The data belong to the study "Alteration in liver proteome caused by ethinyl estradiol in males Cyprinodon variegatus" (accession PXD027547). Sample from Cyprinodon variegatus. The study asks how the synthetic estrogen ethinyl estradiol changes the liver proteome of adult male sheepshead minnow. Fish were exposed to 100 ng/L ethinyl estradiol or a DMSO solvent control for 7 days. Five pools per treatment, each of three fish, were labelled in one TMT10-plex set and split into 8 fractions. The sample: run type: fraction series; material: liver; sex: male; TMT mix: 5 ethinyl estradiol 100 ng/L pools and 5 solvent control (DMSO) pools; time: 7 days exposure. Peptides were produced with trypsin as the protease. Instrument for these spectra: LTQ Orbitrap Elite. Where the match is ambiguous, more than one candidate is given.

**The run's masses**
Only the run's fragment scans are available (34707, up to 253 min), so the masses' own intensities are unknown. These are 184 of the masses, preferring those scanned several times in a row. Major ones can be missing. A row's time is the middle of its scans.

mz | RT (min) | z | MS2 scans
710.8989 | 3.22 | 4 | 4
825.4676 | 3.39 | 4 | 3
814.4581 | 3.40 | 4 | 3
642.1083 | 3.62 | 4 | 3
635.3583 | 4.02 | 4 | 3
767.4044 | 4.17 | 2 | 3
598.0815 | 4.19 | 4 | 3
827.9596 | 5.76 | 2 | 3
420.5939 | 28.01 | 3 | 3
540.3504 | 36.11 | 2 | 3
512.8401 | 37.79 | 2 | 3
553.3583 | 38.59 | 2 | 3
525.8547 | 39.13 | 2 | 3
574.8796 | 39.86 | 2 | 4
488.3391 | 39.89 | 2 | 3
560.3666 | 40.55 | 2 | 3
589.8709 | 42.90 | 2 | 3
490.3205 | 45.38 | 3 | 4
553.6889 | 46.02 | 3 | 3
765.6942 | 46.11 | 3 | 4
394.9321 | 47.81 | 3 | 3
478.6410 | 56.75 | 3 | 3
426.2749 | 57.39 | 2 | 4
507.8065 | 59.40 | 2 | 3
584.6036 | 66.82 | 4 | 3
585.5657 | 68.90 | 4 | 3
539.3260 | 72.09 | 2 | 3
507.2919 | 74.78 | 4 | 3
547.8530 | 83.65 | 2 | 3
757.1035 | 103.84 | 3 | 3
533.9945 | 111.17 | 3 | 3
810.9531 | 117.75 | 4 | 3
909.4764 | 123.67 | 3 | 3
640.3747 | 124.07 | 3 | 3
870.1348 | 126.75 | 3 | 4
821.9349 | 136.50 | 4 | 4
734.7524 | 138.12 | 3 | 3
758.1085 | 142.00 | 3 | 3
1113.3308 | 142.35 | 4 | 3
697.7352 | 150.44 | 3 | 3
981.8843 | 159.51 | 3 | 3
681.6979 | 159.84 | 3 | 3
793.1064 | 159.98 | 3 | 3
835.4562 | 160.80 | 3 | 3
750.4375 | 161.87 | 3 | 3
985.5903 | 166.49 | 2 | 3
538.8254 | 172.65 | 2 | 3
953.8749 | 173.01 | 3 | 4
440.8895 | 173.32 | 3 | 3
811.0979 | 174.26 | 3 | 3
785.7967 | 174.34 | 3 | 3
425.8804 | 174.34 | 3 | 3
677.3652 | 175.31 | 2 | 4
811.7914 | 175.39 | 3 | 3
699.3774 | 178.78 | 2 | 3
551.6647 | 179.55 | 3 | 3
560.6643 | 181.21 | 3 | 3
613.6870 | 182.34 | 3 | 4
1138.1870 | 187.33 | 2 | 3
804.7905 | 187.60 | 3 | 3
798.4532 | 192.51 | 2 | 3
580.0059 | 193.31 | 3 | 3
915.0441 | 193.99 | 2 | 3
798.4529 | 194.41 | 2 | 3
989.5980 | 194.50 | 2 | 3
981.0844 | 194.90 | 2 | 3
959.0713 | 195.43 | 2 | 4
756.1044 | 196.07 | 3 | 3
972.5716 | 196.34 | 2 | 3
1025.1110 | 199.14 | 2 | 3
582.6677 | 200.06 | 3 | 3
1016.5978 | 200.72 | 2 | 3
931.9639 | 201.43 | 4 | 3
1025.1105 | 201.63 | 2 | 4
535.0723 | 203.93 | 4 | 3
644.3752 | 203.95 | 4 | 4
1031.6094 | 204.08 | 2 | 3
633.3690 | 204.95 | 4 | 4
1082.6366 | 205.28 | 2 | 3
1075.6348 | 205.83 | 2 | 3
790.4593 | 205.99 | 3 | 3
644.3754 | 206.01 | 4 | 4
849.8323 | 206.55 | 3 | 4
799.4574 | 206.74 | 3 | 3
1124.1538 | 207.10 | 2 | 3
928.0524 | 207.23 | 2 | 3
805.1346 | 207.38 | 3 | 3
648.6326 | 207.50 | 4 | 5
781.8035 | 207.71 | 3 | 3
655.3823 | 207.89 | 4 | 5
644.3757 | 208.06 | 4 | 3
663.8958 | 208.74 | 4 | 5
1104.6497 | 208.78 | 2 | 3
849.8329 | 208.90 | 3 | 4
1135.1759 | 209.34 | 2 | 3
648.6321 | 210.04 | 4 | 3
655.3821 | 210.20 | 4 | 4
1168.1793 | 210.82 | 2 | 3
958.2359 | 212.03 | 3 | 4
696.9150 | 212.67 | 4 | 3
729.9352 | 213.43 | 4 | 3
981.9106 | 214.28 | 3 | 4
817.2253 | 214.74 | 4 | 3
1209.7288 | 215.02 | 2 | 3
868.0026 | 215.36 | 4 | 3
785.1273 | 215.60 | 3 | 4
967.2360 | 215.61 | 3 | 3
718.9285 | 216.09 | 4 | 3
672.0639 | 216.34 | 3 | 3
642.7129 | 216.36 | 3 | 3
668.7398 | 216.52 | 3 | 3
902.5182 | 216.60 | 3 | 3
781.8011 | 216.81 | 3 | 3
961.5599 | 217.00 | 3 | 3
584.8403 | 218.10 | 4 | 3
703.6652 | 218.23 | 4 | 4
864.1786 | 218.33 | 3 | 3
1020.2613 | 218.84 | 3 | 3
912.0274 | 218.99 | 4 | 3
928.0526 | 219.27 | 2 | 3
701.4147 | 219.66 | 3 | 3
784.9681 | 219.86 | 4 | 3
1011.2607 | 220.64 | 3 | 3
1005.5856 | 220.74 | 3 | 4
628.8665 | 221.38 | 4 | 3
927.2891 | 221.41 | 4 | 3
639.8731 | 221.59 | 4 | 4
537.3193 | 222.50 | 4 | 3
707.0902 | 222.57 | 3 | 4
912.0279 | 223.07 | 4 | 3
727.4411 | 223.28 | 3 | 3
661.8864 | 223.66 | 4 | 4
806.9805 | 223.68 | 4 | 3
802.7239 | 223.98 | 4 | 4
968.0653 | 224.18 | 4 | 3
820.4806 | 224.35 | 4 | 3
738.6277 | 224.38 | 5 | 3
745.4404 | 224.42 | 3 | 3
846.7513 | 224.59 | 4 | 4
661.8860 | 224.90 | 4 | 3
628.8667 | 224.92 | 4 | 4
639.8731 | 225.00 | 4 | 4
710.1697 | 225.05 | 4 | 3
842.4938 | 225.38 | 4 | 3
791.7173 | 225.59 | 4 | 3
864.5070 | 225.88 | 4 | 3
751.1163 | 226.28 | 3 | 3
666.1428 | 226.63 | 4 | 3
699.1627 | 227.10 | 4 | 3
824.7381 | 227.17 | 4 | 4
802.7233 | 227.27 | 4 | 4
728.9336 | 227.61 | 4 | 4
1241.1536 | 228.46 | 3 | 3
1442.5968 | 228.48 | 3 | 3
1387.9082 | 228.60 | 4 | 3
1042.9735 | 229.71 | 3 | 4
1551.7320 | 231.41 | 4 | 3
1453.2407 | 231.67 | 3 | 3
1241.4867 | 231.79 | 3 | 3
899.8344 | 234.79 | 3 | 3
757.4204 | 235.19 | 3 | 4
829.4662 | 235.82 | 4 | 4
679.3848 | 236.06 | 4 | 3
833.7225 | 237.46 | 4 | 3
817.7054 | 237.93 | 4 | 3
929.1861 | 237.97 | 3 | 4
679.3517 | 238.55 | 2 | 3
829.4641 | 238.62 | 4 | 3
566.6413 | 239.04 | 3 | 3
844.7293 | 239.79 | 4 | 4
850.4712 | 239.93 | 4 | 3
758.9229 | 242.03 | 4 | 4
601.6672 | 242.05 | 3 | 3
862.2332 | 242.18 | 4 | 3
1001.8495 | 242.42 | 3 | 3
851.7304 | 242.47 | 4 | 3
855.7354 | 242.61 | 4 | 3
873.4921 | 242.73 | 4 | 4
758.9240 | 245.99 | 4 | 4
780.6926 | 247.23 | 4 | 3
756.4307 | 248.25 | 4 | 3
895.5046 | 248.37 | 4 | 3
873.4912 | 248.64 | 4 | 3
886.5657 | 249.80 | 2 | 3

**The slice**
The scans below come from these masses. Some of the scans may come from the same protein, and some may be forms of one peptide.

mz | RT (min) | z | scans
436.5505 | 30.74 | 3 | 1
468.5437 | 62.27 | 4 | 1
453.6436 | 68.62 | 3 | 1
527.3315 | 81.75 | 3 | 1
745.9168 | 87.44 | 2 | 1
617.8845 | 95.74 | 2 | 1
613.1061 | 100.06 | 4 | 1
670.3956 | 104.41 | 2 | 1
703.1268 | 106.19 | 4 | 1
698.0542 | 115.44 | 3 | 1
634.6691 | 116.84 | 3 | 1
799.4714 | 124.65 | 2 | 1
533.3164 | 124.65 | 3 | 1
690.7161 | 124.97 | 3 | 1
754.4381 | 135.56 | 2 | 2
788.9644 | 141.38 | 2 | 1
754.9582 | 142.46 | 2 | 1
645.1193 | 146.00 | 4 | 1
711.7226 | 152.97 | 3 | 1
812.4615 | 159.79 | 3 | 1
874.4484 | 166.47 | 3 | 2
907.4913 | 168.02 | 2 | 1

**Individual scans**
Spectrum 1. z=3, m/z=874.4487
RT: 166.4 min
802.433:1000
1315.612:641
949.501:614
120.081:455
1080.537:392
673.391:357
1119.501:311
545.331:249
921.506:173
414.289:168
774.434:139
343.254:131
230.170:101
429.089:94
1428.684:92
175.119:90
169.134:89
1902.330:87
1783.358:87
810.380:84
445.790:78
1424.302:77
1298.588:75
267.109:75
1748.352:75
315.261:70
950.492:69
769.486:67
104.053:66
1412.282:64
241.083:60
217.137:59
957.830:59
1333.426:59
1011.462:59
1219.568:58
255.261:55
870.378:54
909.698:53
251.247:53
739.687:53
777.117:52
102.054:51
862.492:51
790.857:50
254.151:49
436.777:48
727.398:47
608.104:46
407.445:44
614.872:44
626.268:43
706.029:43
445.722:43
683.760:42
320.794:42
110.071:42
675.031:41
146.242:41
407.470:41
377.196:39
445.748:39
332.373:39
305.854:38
Assignments:
y1: 175.119
y3: 377.196
y10: 1119.501
y12: 1315.612
b1: 343.254
b2: 414.289
b3: 545.331
b4: 673.391
b5: 802.433
b6: 949.501
b7: 1080.537
y5-NH3: 626.268
y12-NH3: 1298.588
a1: 315.261
a5: 774.434
a6: 921.506
int. PVG: 254.151
int. HE: 267.109
E immonium: 102.054
M immonium: 104.053
H immonium: 110.071
F immonium: 120.081
cleaved tag: 230.170
Hits:
1. [TMT6plex]-LAMQEFMILPVGASNFHEAMR	99%

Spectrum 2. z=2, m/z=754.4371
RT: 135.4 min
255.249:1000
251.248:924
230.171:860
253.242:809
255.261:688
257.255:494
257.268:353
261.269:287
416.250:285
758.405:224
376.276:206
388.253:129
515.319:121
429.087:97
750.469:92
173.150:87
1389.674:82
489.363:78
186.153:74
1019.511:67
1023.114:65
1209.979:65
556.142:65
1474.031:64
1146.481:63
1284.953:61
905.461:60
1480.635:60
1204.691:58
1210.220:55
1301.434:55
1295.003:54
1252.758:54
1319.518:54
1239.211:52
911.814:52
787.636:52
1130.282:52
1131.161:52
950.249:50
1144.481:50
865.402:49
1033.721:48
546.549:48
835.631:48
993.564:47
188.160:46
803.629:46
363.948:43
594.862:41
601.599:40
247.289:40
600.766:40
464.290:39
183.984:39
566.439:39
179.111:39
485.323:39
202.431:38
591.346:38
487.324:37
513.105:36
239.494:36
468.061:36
Assignments:
y1: 376.276
y2: 489.363
y4: 750.469
y6: 993.564
b1: 416.250
b2: 515.319
b4: 758.405
b5: 905.461
b6: 1019.511
a1: 388.253
a2: 487.324
cleaved tag: 230.171
Hits:
1. [TMT6plex]-WVQDFNIK[TMT6plex]	90%

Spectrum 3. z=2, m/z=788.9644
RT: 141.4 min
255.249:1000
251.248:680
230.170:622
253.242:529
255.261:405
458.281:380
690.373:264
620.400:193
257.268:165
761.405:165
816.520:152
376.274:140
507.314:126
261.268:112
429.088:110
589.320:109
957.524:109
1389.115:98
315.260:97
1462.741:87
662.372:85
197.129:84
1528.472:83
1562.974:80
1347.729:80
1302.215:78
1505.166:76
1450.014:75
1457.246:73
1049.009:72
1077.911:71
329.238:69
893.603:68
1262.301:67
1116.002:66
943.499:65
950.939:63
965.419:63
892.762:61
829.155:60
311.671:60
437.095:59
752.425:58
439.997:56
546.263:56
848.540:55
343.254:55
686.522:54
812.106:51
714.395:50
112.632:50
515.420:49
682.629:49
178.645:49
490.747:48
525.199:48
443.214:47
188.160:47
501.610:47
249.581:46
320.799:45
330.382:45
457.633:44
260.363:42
Assignments:
y1: 376.274
y2: 507.314
y3: 620.400
y5: 816.520
b1: 343.254
b2: 458.281
b3: 589.320
b4: 690.373
b5: 761.405
b7: 957.524
a1: 315.260
a4: 662.372
cleaved tag: 230.170
Hits:
1. [TMT6plex]-IDMTAPVLMK[TMT6plex]	99%

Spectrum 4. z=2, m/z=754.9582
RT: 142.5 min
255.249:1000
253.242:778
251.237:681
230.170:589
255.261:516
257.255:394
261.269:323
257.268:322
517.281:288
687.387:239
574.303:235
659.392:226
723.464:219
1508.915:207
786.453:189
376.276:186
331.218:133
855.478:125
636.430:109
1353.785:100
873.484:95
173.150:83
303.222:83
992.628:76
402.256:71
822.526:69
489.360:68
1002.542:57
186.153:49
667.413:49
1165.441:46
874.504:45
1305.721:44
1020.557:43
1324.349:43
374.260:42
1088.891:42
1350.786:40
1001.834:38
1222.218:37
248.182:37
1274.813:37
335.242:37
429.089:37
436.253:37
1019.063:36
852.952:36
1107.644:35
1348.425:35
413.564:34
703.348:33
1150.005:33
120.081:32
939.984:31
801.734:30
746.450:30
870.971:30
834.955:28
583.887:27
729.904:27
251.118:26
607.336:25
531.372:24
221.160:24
Assignments:
y1: 376.276
y2: 489.360
y3: 636.430
y4: 723.464
y5: 822.526
y7: 992.628
b1: 331.218
b2: 402.256
b3: 517.281
b4: 574.303
b5: 687.387
b6: 786.453
b7: 873.484
b8: 1020.557
b7-H2O: 855.478
b8-H2O: 1002.542
a1: 303.222
a2: 374.260
a5: 659.392
p-NH3++: 746.450
p: 1508.915
F immonium: 120.081
cleaved tag: 230.170
Hits:
1. [TMT6plex]-TADGIVSFLK[TMT6plex]	99%

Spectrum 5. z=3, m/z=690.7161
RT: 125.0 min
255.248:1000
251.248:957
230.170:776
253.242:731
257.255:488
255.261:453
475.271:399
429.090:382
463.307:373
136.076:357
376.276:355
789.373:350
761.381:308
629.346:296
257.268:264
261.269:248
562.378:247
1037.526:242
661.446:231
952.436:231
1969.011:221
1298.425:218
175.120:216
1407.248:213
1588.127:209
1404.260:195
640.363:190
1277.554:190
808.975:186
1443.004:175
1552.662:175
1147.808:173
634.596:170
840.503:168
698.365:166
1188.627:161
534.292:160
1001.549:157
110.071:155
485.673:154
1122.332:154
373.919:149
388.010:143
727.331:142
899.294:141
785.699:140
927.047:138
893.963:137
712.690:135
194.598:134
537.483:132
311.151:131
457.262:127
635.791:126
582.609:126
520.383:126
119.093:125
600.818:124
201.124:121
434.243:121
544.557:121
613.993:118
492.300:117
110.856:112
Assignments:
y1: 376.276
y2: 463.307
y3: 562.378
y4: 661.446
b3: 475.271
b5: 629.346
b6: 789.373
b7: 952.436
b3-H2O: 457.262
a6: 761.381
Y immonium: 136.076
cleaved tag: 230.170
Hits:
1. [TMT6plex]-GTSPGC[Carbamidomethyl]YLSGSLVVSK[TMT6plex]	99%

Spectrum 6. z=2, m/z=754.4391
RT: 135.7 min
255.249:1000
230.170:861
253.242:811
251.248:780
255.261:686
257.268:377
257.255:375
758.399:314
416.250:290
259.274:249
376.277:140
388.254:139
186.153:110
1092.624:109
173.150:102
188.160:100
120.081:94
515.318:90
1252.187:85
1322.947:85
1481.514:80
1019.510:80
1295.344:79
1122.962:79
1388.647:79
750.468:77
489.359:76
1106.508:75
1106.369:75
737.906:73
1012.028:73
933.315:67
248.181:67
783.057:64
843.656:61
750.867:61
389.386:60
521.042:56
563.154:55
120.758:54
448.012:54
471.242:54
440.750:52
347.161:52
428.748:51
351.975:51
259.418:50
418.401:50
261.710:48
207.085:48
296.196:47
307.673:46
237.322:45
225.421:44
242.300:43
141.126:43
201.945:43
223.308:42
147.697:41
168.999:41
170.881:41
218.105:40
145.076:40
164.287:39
The same precursor as scan 2 and at about the same time. Shared peaks include scan 2's b1, b2, b4, b6, y1, y2 and y4.
Assignments:
y1: 376.277
y2: 489.359
y4: 750.468
y7: 1092.624
b1: 416.250
b2: 515.318
b4: 758.399
b6: 1019.510
a1: 388.254
F immonium: 120.081
cleaved tag: 230.170
Hits:
1. [TMT6plex]-WVQDFNIK[TMT6plex]	95%

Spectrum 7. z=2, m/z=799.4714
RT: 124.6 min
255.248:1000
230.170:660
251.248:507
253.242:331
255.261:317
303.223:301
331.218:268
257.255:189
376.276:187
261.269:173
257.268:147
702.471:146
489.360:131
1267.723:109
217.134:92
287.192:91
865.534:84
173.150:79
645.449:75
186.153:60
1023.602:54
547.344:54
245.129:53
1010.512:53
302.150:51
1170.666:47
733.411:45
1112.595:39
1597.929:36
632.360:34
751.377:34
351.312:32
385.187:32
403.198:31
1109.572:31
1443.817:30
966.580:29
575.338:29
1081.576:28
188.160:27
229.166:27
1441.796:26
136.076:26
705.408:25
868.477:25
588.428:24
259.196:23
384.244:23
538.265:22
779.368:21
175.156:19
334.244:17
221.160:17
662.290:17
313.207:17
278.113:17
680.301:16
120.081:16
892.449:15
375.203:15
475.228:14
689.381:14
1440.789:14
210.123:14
Assignments:
y1: 376.276
y2: 489.360
y3: 588.428
y4: 645.449
y5: 702.471
y6: 865.534
y7: 966.580
y8: 1023.602
y9: 1170.666
y10: 1267.723
b1: 331.218
b3: 575.338
b4: 632.360
b5: 733.411
b8: 1010.512
b9: 1109.572
a1: 303.223
a3: 547.344
a5: 705.408
p: 1597.929
int. YGG: 278.113
int. PFG: 302.150
int. PFGT: 403.198
F immonium: 120.081
Y immonium: 136.076
cleaved tag: 230.170
Hits:
1. [TMT6plex]-TPFGTYGGVLK[TMT6plex]	99%

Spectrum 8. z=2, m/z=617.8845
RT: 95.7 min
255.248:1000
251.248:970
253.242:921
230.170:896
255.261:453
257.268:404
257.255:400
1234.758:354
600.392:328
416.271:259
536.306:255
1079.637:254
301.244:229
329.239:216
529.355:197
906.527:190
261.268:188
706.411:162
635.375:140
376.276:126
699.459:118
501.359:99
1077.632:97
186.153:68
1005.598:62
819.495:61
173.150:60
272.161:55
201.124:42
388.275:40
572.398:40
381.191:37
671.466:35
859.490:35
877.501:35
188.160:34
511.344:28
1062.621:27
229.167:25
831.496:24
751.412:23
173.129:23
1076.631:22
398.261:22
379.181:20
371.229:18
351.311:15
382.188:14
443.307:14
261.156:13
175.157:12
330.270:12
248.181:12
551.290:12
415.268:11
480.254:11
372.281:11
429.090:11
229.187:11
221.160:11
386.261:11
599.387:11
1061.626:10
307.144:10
Assignments:
y1: 376.276
y2: 536.306
y3: 635.375
y4: 706.411
y5: 819.495
y6: 906.527
b1: 329.239
b2: 416.271
b3: 529.355
b4: 600.392
b5: 699.459
b6: 859.490
b2-H2O: 398.261
b3-H2O: 511.344
a1: 301.244
a2: 388.275
a3: 501.359
a4: 572.398
a5: 671.466
a6: 831.496
p: 1234.758
int. SLA: 272.161
int. SLAV: 371.229
cleaved tag: 230.170
Hits:
1. [TMT6plex]-VSLAVC[Carbamidomethyl]K[TMT6plex]	99%

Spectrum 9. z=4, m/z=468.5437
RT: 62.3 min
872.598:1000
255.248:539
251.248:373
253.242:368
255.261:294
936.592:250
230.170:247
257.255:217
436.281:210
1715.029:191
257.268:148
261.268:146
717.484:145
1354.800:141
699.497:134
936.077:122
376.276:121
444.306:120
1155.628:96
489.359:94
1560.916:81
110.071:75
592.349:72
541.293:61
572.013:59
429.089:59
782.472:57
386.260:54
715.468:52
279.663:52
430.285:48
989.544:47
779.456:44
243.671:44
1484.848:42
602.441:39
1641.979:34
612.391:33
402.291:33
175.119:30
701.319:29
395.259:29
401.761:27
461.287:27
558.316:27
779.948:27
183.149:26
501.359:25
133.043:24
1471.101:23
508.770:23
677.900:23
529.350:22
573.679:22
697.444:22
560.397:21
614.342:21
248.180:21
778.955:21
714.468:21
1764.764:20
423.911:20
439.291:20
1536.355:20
Assignments:
y1: 376.276
y2: 489.359
y3: 602.441
y4: 699.497
b3: 558.316
b3++: 279.663
b7+++: 423.911
b3-NH3: 541.293
b4-NH3: 701.319
b6-NH3: 1155.628
p++: 936.077
C(cam) immonium: 133.043
cleaved tag: 230.170
Hits:
1. [TMT6plex]-GRDC[Carbamidomethyl]PK[TMT6plex]PIIK[TMT6plex]	85%

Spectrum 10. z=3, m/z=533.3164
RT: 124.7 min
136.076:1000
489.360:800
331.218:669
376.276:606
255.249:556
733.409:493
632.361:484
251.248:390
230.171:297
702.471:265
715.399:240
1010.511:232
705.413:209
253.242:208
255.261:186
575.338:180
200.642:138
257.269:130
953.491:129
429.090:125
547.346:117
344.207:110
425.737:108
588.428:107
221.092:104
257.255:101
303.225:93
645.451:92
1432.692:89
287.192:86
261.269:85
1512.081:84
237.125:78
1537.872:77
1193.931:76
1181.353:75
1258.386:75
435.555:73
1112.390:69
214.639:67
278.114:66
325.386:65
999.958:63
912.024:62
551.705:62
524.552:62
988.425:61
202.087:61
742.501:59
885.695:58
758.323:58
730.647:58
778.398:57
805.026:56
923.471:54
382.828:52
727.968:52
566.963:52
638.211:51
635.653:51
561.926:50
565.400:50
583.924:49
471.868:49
The same neutral mass as scan 7, at another charge and at about the same time. The peaks in common include that scan's b4, b5, b8, y1, y2, y3, y4 and y5.
Assignments:
y1: 376.276
y2: 489.360
y3: 588.428
y4: 645.451
y5: 702.471
b1: 331.218
b3: 575.338
b4: 632.361
b5: 733.409
b7: 953.491
b8: 1010.511
b5-H2O: 715.399
a1: 303.225
a3: 547.346
a5: 705.413
int. YG: 221.092
int. YGG: 278.114
Y immonium: 136.076
cleaved tag: 230.171
Hits:
1. [TMT6plex]-TPFGTYGGVLK[TMT6plex]	99%

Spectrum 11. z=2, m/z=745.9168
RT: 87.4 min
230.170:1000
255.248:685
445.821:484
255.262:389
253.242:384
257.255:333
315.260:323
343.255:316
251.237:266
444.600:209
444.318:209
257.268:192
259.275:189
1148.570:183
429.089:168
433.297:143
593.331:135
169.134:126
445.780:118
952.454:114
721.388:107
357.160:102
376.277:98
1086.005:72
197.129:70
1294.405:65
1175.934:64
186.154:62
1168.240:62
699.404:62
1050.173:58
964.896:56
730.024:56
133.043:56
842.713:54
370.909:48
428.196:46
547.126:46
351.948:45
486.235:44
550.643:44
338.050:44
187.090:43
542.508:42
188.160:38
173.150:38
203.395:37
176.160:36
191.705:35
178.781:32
Assignments:
y1: 376.277
y2: 433.297
y3: 593.331
y4: 721.388
y6: 952.454
y8: 1148.570
b1: 343.255
b4: 699.404
a1: 315.260
C(cam) immonium: 133.043
cleaved tag: 230.170
Hits:
1. [TMT6plex]-LPVC[Carbamidomethyl]AQC[Carbamidomethyl]GK[TMT6plex]	99%

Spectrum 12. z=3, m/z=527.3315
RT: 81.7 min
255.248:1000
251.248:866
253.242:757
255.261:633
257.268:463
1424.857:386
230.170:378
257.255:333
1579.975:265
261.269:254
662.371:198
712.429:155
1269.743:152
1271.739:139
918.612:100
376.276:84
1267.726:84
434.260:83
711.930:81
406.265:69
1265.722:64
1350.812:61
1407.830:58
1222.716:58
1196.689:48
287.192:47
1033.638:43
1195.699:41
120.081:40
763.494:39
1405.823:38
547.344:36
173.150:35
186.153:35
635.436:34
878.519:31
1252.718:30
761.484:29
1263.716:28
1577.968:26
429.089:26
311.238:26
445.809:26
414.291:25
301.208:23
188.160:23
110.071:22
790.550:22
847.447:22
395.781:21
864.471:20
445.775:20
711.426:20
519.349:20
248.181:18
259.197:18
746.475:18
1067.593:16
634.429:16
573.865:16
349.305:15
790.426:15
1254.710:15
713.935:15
Assignments:
y1: 376.276
y3: 790.550
y3++: 395.781
y4: 918.612
y5: 1033.638
y6++: 573.865
b1: 287.192
b2: 434.260
b3: 547.344
b4: 662.371
b5: 790.426
b6: 847.447
a1: 259.197
a2: 406.265
a3: 519.349
p: 1579.975
F immonium: 120.081
cleaved tag: 230.170
Hits:
1. [TMT6plex]-GFLDQGK[TMT6plex]K[TMT6plex]	90%

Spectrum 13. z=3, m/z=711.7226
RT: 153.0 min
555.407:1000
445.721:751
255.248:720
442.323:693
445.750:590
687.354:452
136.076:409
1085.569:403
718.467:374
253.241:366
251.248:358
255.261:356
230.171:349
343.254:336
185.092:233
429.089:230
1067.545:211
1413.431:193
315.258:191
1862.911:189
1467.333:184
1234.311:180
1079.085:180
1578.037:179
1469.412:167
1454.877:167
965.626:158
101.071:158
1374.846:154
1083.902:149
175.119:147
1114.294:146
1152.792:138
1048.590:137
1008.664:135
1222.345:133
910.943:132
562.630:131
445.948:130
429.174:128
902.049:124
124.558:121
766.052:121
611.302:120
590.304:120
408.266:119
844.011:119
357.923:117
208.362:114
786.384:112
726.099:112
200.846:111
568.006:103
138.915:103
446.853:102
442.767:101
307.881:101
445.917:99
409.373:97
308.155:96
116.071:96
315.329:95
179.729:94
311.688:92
Assignments:
y1: 175.119
y4: 590.304
y5: 687.354
y9: 1085.569
b1: 343.254
b2: 442.323
b3: 555.407
b4: 718.467
b7: 1048.590
a1: 315.258
Q immonium: 101.071
Y immonium: 136.076
cleaved tag: 230.171
Hits:
1. [TMT6plex]-IVLYQSDPSLTPWTQR	99%

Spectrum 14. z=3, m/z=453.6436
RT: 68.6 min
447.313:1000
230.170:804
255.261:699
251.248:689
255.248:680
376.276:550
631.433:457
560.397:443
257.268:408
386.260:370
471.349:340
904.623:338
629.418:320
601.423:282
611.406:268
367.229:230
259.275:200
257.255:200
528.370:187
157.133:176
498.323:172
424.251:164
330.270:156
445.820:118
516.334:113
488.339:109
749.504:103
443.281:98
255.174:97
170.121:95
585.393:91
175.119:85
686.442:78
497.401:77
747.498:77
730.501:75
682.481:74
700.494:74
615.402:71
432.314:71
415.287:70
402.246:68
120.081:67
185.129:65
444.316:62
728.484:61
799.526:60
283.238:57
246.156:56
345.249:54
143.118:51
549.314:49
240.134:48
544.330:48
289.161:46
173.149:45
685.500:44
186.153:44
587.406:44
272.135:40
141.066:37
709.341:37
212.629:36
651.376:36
Assignments:
y1: 376.276
y2: 447.313
y3: 560.397
y4: 631.433
y5: 730.501
b2: 471.349
b3: 528.370
b4: 629.418
b5: 728.484
b6: 799.526
b4-H2O: 611.406
a4: 601.423
a5: 700.494
int. K[TMT6plex]GT-H2O: 498.323
int. K[TMT6plex]GT: 516.334
int. K[TMT6plex]GTV: 615.402
cleaved tag: 230.170
Hits:
1. LK[TMT6plex]GTVALAK[TMT6plex]	99%

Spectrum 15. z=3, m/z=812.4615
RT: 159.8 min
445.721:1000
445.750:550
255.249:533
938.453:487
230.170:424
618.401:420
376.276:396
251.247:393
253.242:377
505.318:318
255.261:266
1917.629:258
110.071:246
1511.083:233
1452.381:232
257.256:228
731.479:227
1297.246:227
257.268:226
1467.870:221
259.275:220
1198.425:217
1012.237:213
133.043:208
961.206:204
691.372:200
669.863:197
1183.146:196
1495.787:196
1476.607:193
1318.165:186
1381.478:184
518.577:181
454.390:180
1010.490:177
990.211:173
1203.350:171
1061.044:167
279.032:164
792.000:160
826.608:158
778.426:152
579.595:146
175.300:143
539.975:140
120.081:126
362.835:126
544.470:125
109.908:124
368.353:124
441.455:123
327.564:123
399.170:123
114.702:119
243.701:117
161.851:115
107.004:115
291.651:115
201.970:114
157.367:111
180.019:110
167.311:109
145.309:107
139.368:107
Assignments:
y1: 376.276
y2: 505.318
y3: 618.401
y4: 731.479
b6: 778.426
b7: 938.453
C(cam) immonium: 133.043
cleaved tag: 230.170
Hits:
1. [TMT6plex]-YAVGSAC[Carbamidomethyl]IGGGQGIAIILEK[TMT6plex]	80%

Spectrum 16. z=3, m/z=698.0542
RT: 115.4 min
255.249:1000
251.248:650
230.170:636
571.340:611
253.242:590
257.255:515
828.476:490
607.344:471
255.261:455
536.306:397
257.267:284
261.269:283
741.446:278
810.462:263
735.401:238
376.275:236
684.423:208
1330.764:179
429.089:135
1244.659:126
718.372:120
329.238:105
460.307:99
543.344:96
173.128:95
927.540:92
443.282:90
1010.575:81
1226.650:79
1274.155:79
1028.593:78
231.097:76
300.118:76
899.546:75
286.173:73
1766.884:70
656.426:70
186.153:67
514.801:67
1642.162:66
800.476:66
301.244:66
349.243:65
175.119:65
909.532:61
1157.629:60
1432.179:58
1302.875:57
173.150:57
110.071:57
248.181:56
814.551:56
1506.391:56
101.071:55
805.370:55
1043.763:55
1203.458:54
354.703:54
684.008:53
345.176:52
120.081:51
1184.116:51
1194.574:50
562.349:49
Assignments:
y1: 376.275
y2: 536.306
y3: 607.344
y4: 735.401
b1: 329.238
b2: 443.282
b3: 571.340
b4: 684.423
b5: 741.446
b6: 828.476
b7: 927.540
b8: 1028.593
b9: 1157.629
b10: 1244.659
y4-NH3: 718.372
b6-H2O: 810.462
b7-H2O: 909.532
b8-H2O: 1010.575
b10-H2O: 1226.650
a1: 301.244
a3: 543.344
a4: 656.426
a7: 899.546
int. GSVT: 345.176
Q immonium: 101.071
cleaved tag: 230.170
Hits:
1. [TMT6plex]-VNQIGSVTESIQAC[Carbamidomethyl]K[TMT6plex]	50%
2. [TMT6plex]-VNQIGSVTESLQAC[Carbamidomethyl]K[TMT6plex]	50%
I/L variants: identical fragment masses.

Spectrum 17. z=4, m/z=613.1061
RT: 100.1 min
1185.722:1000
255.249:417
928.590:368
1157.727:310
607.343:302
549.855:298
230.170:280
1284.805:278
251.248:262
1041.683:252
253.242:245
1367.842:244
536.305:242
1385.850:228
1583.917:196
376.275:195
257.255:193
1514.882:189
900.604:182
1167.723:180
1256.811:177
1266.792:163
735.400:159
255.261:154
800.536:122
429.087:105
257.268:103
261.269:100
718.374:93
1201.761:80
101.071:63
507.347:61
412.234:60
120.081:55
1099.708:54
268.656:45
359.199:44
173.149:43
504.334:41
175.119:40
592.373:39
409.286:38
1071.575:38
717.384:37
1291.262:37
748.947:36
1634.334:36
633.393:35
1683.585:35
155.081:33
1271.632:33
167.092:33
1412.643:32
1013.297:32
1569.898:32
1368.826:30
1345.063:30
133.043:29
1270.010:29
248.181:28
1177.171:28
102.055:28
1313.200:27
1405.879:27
Assignments:
y1: 376.275
y2: 536.305
y2++: 268.656
y3: 607.343
y4: 735.400
b3: 800.536
b4: 928.590
b5: 1041.683
b6++: 549.855
b8: 1284.805
b9: 1385.850
b10: 1514.882
y4-NH3: 718.374
b7-H2O: 1167.723
b8-H2O: 1266.792
b9-H2O: 1367.842
b9-NH3: 1368.826
b10-H2O++: 748.947
b11-H2O: 1583.917
a4: 900.604
a8: 1256.811
Q immonium: 101.071
E immonium: 102.055
C(cam) immonium: 133.043
cleaved tag: 230.170
Hits:
1. [TMT6plex]-K[TMT6plex]VNQIGSVTESIQAC[Carbamidomethyl]K[TMT6plex]	50%
2. [TMT6plex]-K[TMT6plex]VNQIGSVTESLQAC[Carbamidomethyl]K[TMT6plex]	50%
I/L variants: identical fragment masses.

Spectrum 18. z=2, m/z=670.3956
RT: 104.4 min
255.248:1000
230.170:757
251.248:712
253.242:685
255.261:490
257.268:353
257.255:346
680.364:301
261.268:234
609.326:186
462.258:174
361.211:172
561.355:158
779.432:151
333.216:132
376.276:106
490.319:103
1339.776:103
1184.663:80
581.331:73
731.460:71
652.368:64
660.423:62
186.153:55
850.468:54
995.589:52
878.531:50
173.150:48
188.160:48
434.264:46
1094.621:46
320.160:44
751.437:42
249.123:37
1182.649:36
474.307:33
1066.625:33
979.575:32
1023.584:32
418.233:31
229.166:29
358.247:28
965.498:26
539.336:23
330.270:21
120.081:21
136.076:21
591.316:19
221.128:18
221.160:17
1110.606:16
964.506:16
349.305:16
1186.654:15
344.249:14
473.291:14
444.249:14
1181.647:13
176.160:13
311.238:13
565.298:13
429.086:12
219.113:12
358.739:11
Assignments:
y1: 376.276
y2: 490.319
y3: 561.355
y4: 660.423
y5: 731.460
y6: 878.531
y7: 979.575
b1: 361.211
b2: 462.258
b3: 609.326
b4: 680.364
b5: 779.432
b6: 850.468
b7: 964.506
y2-NH3: 473.291
b2-H2O: 444.249
b3-H2O: 591.316
a1: 333.216
a2: 434.264
a3: 581.331
a4: 652.368
a5: 751.437
p: 1339.776
int. TFA: 320.160
F immonium: 120.081
cleaved tag: 230.170
Hits:
1. [TMT6plex]-MTFAVANK[TMT6plex]	99%

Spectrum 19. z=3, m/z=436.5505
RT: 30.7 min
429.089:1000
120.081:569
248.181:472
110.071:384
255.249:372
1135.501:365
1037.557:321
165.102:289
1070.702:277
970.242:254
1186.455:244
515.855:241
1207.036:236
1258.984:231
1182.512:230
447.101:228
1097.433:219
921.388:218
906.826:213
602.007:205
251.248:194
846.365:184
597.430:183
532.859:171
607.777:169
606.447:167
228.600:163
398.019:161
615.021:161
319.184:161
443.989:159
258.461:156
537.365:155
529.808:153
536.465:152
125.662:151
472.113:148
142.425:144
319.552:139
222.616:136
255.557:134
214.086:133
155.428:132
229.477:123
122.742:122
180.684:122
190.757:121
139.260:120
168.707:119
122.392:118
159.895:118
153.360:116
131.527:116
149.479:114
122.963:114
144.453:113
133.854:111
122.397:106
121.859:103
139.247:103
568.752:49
Assignments: none
Hits: unidentified

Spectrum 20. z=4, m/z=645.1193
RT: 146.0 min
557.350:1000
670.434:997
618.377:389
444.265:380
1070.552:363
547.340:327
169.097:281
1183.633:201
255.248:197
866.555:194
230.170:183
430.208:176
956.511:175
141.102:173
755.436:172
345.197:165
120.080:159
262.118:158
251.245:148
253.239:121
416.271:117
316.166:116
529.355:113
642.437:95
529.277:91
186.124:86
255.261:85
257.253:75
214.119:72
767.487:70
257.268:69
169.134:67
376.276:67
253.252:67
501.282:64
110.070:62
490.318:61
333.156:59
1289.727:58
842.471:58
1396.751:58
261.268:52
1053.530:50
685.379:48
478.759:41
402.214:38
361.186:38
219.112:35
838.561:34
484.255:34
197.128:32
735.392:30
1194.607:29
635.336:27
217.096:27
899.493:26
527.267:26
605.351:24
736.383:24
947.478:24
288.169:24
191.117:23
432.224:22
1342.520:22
Assignments:
y1: 376.276
y2: 490.318
y3: 547.340
y4: 618.377
y5: 755.436
y6: 842.471
y7: 899.493
y8: 956.511
y8++: 478.759
y9: 1070.552
y10: 1183.633
y12: 1396.751
b1: 345.197
b2: 444.265
b3: 557.350
b4: 670.434
b5: 767.487
b6: 866.555
y9-NH3: 1053.530
y9-NH3++: 527.267
a2: 416.271
a3: 529.355
a4: 642.437
a6: 838.561
int. PA-CO: 141.102
int. PA: 169.097
int. PV-CO: 169.134
int. NV-CO: 186.124
int. AF-CO: 191.117
int. PV: 197.128
int. NV: 214.119
int. AF: 219.112
int. FN: 262.118
int. PAF: 316.166
int. AFN: 333.156
int. FNV: 361.186
int. PAFN: 430.208
int. AFNV: 432.224
int. PAFNV: 529.277
H immonium: 110.070
F immonium: 120.080
cleaved tag: 230.170
Hits:
1. [TMT6plex]-DVILPVPAFNVINGGSHAGNK[TMT6plex]	99%

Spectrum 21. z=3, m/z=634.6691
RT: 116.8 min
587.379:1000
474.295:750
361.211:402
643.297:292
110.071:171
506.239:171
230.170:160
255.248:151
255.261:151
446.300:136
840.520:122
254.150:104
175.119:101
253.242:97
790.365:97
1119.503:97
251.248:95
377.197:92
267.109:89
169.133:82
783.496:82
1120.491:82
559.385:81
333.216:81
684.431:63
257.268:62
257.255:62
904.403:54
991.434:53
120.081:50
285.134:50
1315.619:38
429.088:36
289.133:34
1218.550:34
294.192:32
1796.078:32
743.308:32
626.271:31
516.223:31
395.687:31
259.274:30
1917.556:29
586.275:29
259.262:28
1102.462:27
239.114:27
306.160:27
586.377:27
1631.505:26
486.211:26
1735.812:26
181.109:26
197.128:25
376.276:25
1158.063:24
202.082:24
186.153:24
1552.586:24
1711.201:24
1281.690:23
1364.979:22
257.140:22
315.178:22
Compared with scan 1, the neutral mass is about 719.34 Da lighter. The peaks in common include that scan's y1, y3, y10 and y12.
Assignments:
y1: 175.119
y2: 306.160
y3: 377.197
y4: 506.239
y5: 643.297
y6: 790.365
y6++: 395.687
y7: 904.403
y8: 991.434
y10: 1119.503
y12: 1315.619
b1: 361.211
b2: 474.295
b3: 587.379
b4: 684.431
b5: 783.496
b6: 840.520
y2-NH3: 289.133
y5-NH3: 626.271
a1: 333.216
a2: 446.300
a3: 559.385
int. PV-CO: 169.133
int. PV: 197.128
int. SN: 202.082
int. HE-CO: 239.114
int. PVG: 254.150
int. FH-CO: 257.140
int. HE: 267.109
int. FH: 285.134
int. SNFH: 486.211
H immonium: 110.071
F immonium: 120.081
cleaved tag: 230.170
Hits:
1. [TMT6plex]-MILPVGASNFHEAMR	99%

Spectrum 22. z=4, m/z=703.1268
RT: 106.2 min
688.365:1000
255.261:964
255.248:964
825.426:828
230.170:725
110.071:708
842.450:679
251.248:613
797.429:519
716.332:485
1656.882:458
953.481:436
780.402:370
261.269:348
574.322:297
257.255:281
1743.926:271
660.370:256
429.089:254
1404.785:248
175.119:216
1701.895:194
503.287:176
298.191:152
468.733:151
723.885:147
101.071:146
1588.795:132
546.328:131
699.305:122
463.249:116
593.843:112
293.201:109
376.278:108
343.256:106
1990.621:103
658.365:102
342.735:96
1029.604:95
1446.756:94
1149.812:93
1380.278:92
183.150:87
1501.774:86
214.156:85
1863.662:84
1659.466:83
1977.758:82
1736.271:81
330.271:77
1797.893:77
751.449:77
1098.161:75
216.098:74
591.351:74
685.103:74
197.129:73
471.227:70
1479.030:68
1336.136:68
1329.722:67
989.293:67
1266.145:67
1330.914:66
Assignments:
y1: 175.119
y7: 716.332
y9++: 593.843
y10++: 658.365
y11: 1446.756
y11++: 723.885
y13: 1656.882
y14: 1743.926
b1: 343.256
b2: 503.287
b3: 574.322
b4: 688.365
b5: 825.426
b6: 953.481
y7-NH3: 699.305
b6-NH3++: 468.733
a3: 546.328
a4: 660.370
a5: 797.429
int. AGS: 216.098
int. PLME: 471.227
Q immonium: 101.071
H immonium: 110.071
cleaved tag: 230.170
Hits:
1. [TMT6plex]-IC[Carbamidomethyl]ANHQISPLMELK[TMT6plex]PNAGSDR	99%

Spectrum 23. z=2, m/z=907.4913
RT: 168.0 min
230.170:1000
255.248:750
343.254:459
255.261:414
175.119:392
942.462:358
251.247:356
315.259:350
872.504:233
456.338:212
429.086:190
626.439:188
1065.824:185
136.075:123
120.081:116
Assignments:
y1: 175.119
y8: 942.462
b1: 343.254
b2: 456.338
b4: 626.439
b6: 872.504
a1: 315.259
F immonium: 120.081
Y immonium: 136.075
cleaved tag: 230.170
Hits:
1. [TMT6plex]-IIIGMDVAASEFYR	90%

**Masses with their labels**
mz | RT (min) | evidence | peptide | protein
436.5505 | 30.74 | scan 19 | no label | -
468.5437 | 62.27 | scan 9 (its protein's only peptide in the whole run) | [TMT6plex]-GRDC[Carbamidomethyl]PK[TMT6plex]PIIK[TMT6plex] | RNA helicase (A0A3Q2FXR2) (rests on one peptide)
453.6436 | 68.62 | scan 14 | LK[TMT6plex]GTVALAK[TMT6plex] | Protein disulfide-isomerase (A0A3Q2DYC6)
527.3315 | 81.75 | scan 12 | [TMT6plex]-GFLDQGK[TMT6plex]K[TMT6plex] | Protein disulfide-isomerase (A0A3Q2DYC6)
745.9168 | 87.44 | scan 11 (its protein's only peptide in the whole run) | [TMT6plex]-LPVC[Carbamidomethyl]AQC[Carbamidomethyl]GK[TMT6plex] | Zinc finger protein 330 (A0A3Q2GAB5) (rests on one peptide)
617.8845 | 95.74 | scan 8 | [TMT6plex]-VSLAVC[Carbamidomethyl]K[TMT6plex] | Beta-enolase (A0A3Q2D3J9)
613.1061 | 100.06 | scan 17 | [TMT6plex]-K[TMT6plex]VNQIGSVTESIQAC[Carbamidomethyl]K[TMT6plex] (I or L uncertain) | Beta-enolase (A0A3Q2D3J9)
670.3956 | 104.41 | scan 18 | [TMT6plex]-MTFAVANK[TMT6plex] | Protein disulfide-isomerase (A0A3Q2DYC6)
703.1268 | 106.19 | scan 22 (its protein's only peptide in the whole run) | [TMT6plex]-IC[Carbamidomethyl]ANHQISPLMELK[TMT6plex]PNAGSDR | Ran-specific GTPase-activating protein (A0A3Q2GFB6) (rests on one peptide)
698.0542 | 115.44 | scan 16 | [TMT6plex]-VNQIGSVTESIQAC[Carbamidomethyl]K[TMT6plex] (I or L uncertain) | Beta-enolase (A0A3Q2D3J9)
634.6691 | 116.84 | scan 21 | [TMT6plex]-MILPVGASNFHEAMR | Beta-enolase (A0A3Q2D3J9)
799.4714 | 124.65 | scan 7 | [TMT6plex]-TPFGTYGGVLK[TMT6plex] | Acetyl-CoA acyltransferase 2 (A0A3Q2ECR0)
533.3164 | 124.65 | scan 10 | [TMT6plex]-TPFGTYGGVLK[TMT6plex] | Acetyl-CoA acyltransferase 2 (A0A3Q2ECR0)
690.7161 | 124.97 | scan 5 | [TMT6plex]-GTSPGC[Carbamidomethyl]YLSGSLVVSK[TMT6plex] | Tripeptidyl-peptidase 2 (A0A3Q2E5U4)
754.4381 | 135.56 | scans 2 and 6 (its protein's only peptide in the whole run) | [TMT6plex]-WVQDFNIK[TMT6plex] | Glutamine amidotransferase-like class 1 domain-containing protein 1 (A0A3Q2CLX3) (rests on one peptide)
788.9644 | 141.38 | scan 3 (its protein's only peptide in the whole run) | [TMT6plex]-IDMTAPVLMK[TMT6plex] | Heme-binding protein 1 (A0A3Q2CXM8) (rests on one peptide)
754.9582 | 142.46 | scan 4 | [TMT6plex]-TADGIVSFLK[TMT6plex] | Protein disulfide-isomerase (A0A3Q2DYC6)
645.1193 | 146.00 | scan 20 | [TMT6plex]-DVILPVPAFNVINGGSHAGNK[TMT6plex] | Beta-enolase (A0A3Q2D3J9)
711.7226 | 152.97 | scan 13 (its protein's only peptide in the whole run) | [TMT6plex]-IVLYQSDPSLTPWTQR | lysophospholipase (A0A3Q2EAY1) (rests on one peptide)
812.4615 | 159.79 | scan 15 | [TMT6plex]-YAVGSAC[Carbamidomethyl]IGGGQGIAIILEK[TMT6plex] (uncertain) | Acetyl-CoA acyltransferase 2 (A0A3Q2ECR0), if the peptide is right
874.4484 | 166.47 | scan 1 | [TMT6plex]-LAMQEFMILPVGASNFHEAMR | Beta-enolase (A0A3Q2D3J9)
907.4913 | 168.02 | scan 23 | [TMT6plex]-IIIGMDVAASEFYR | Beta-enolase (A0A3Q2D3J9)

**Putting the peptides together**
- Scans 1, 8, 16, 17, 20, 21 and 23: 7 peptides of Beta-enolase (A0A3Q2D3J9). These scans cover residues 214-220, 242-283, 340-353 and 443-458 of its 534 residues.
- Scans 4, 12, 14 and 18: 4 peptides of Protein disulfide-isomerase (A0A3Q2DYC6). These scans cover residues 63-71, 109-118 and 276-291 of its 494 residues.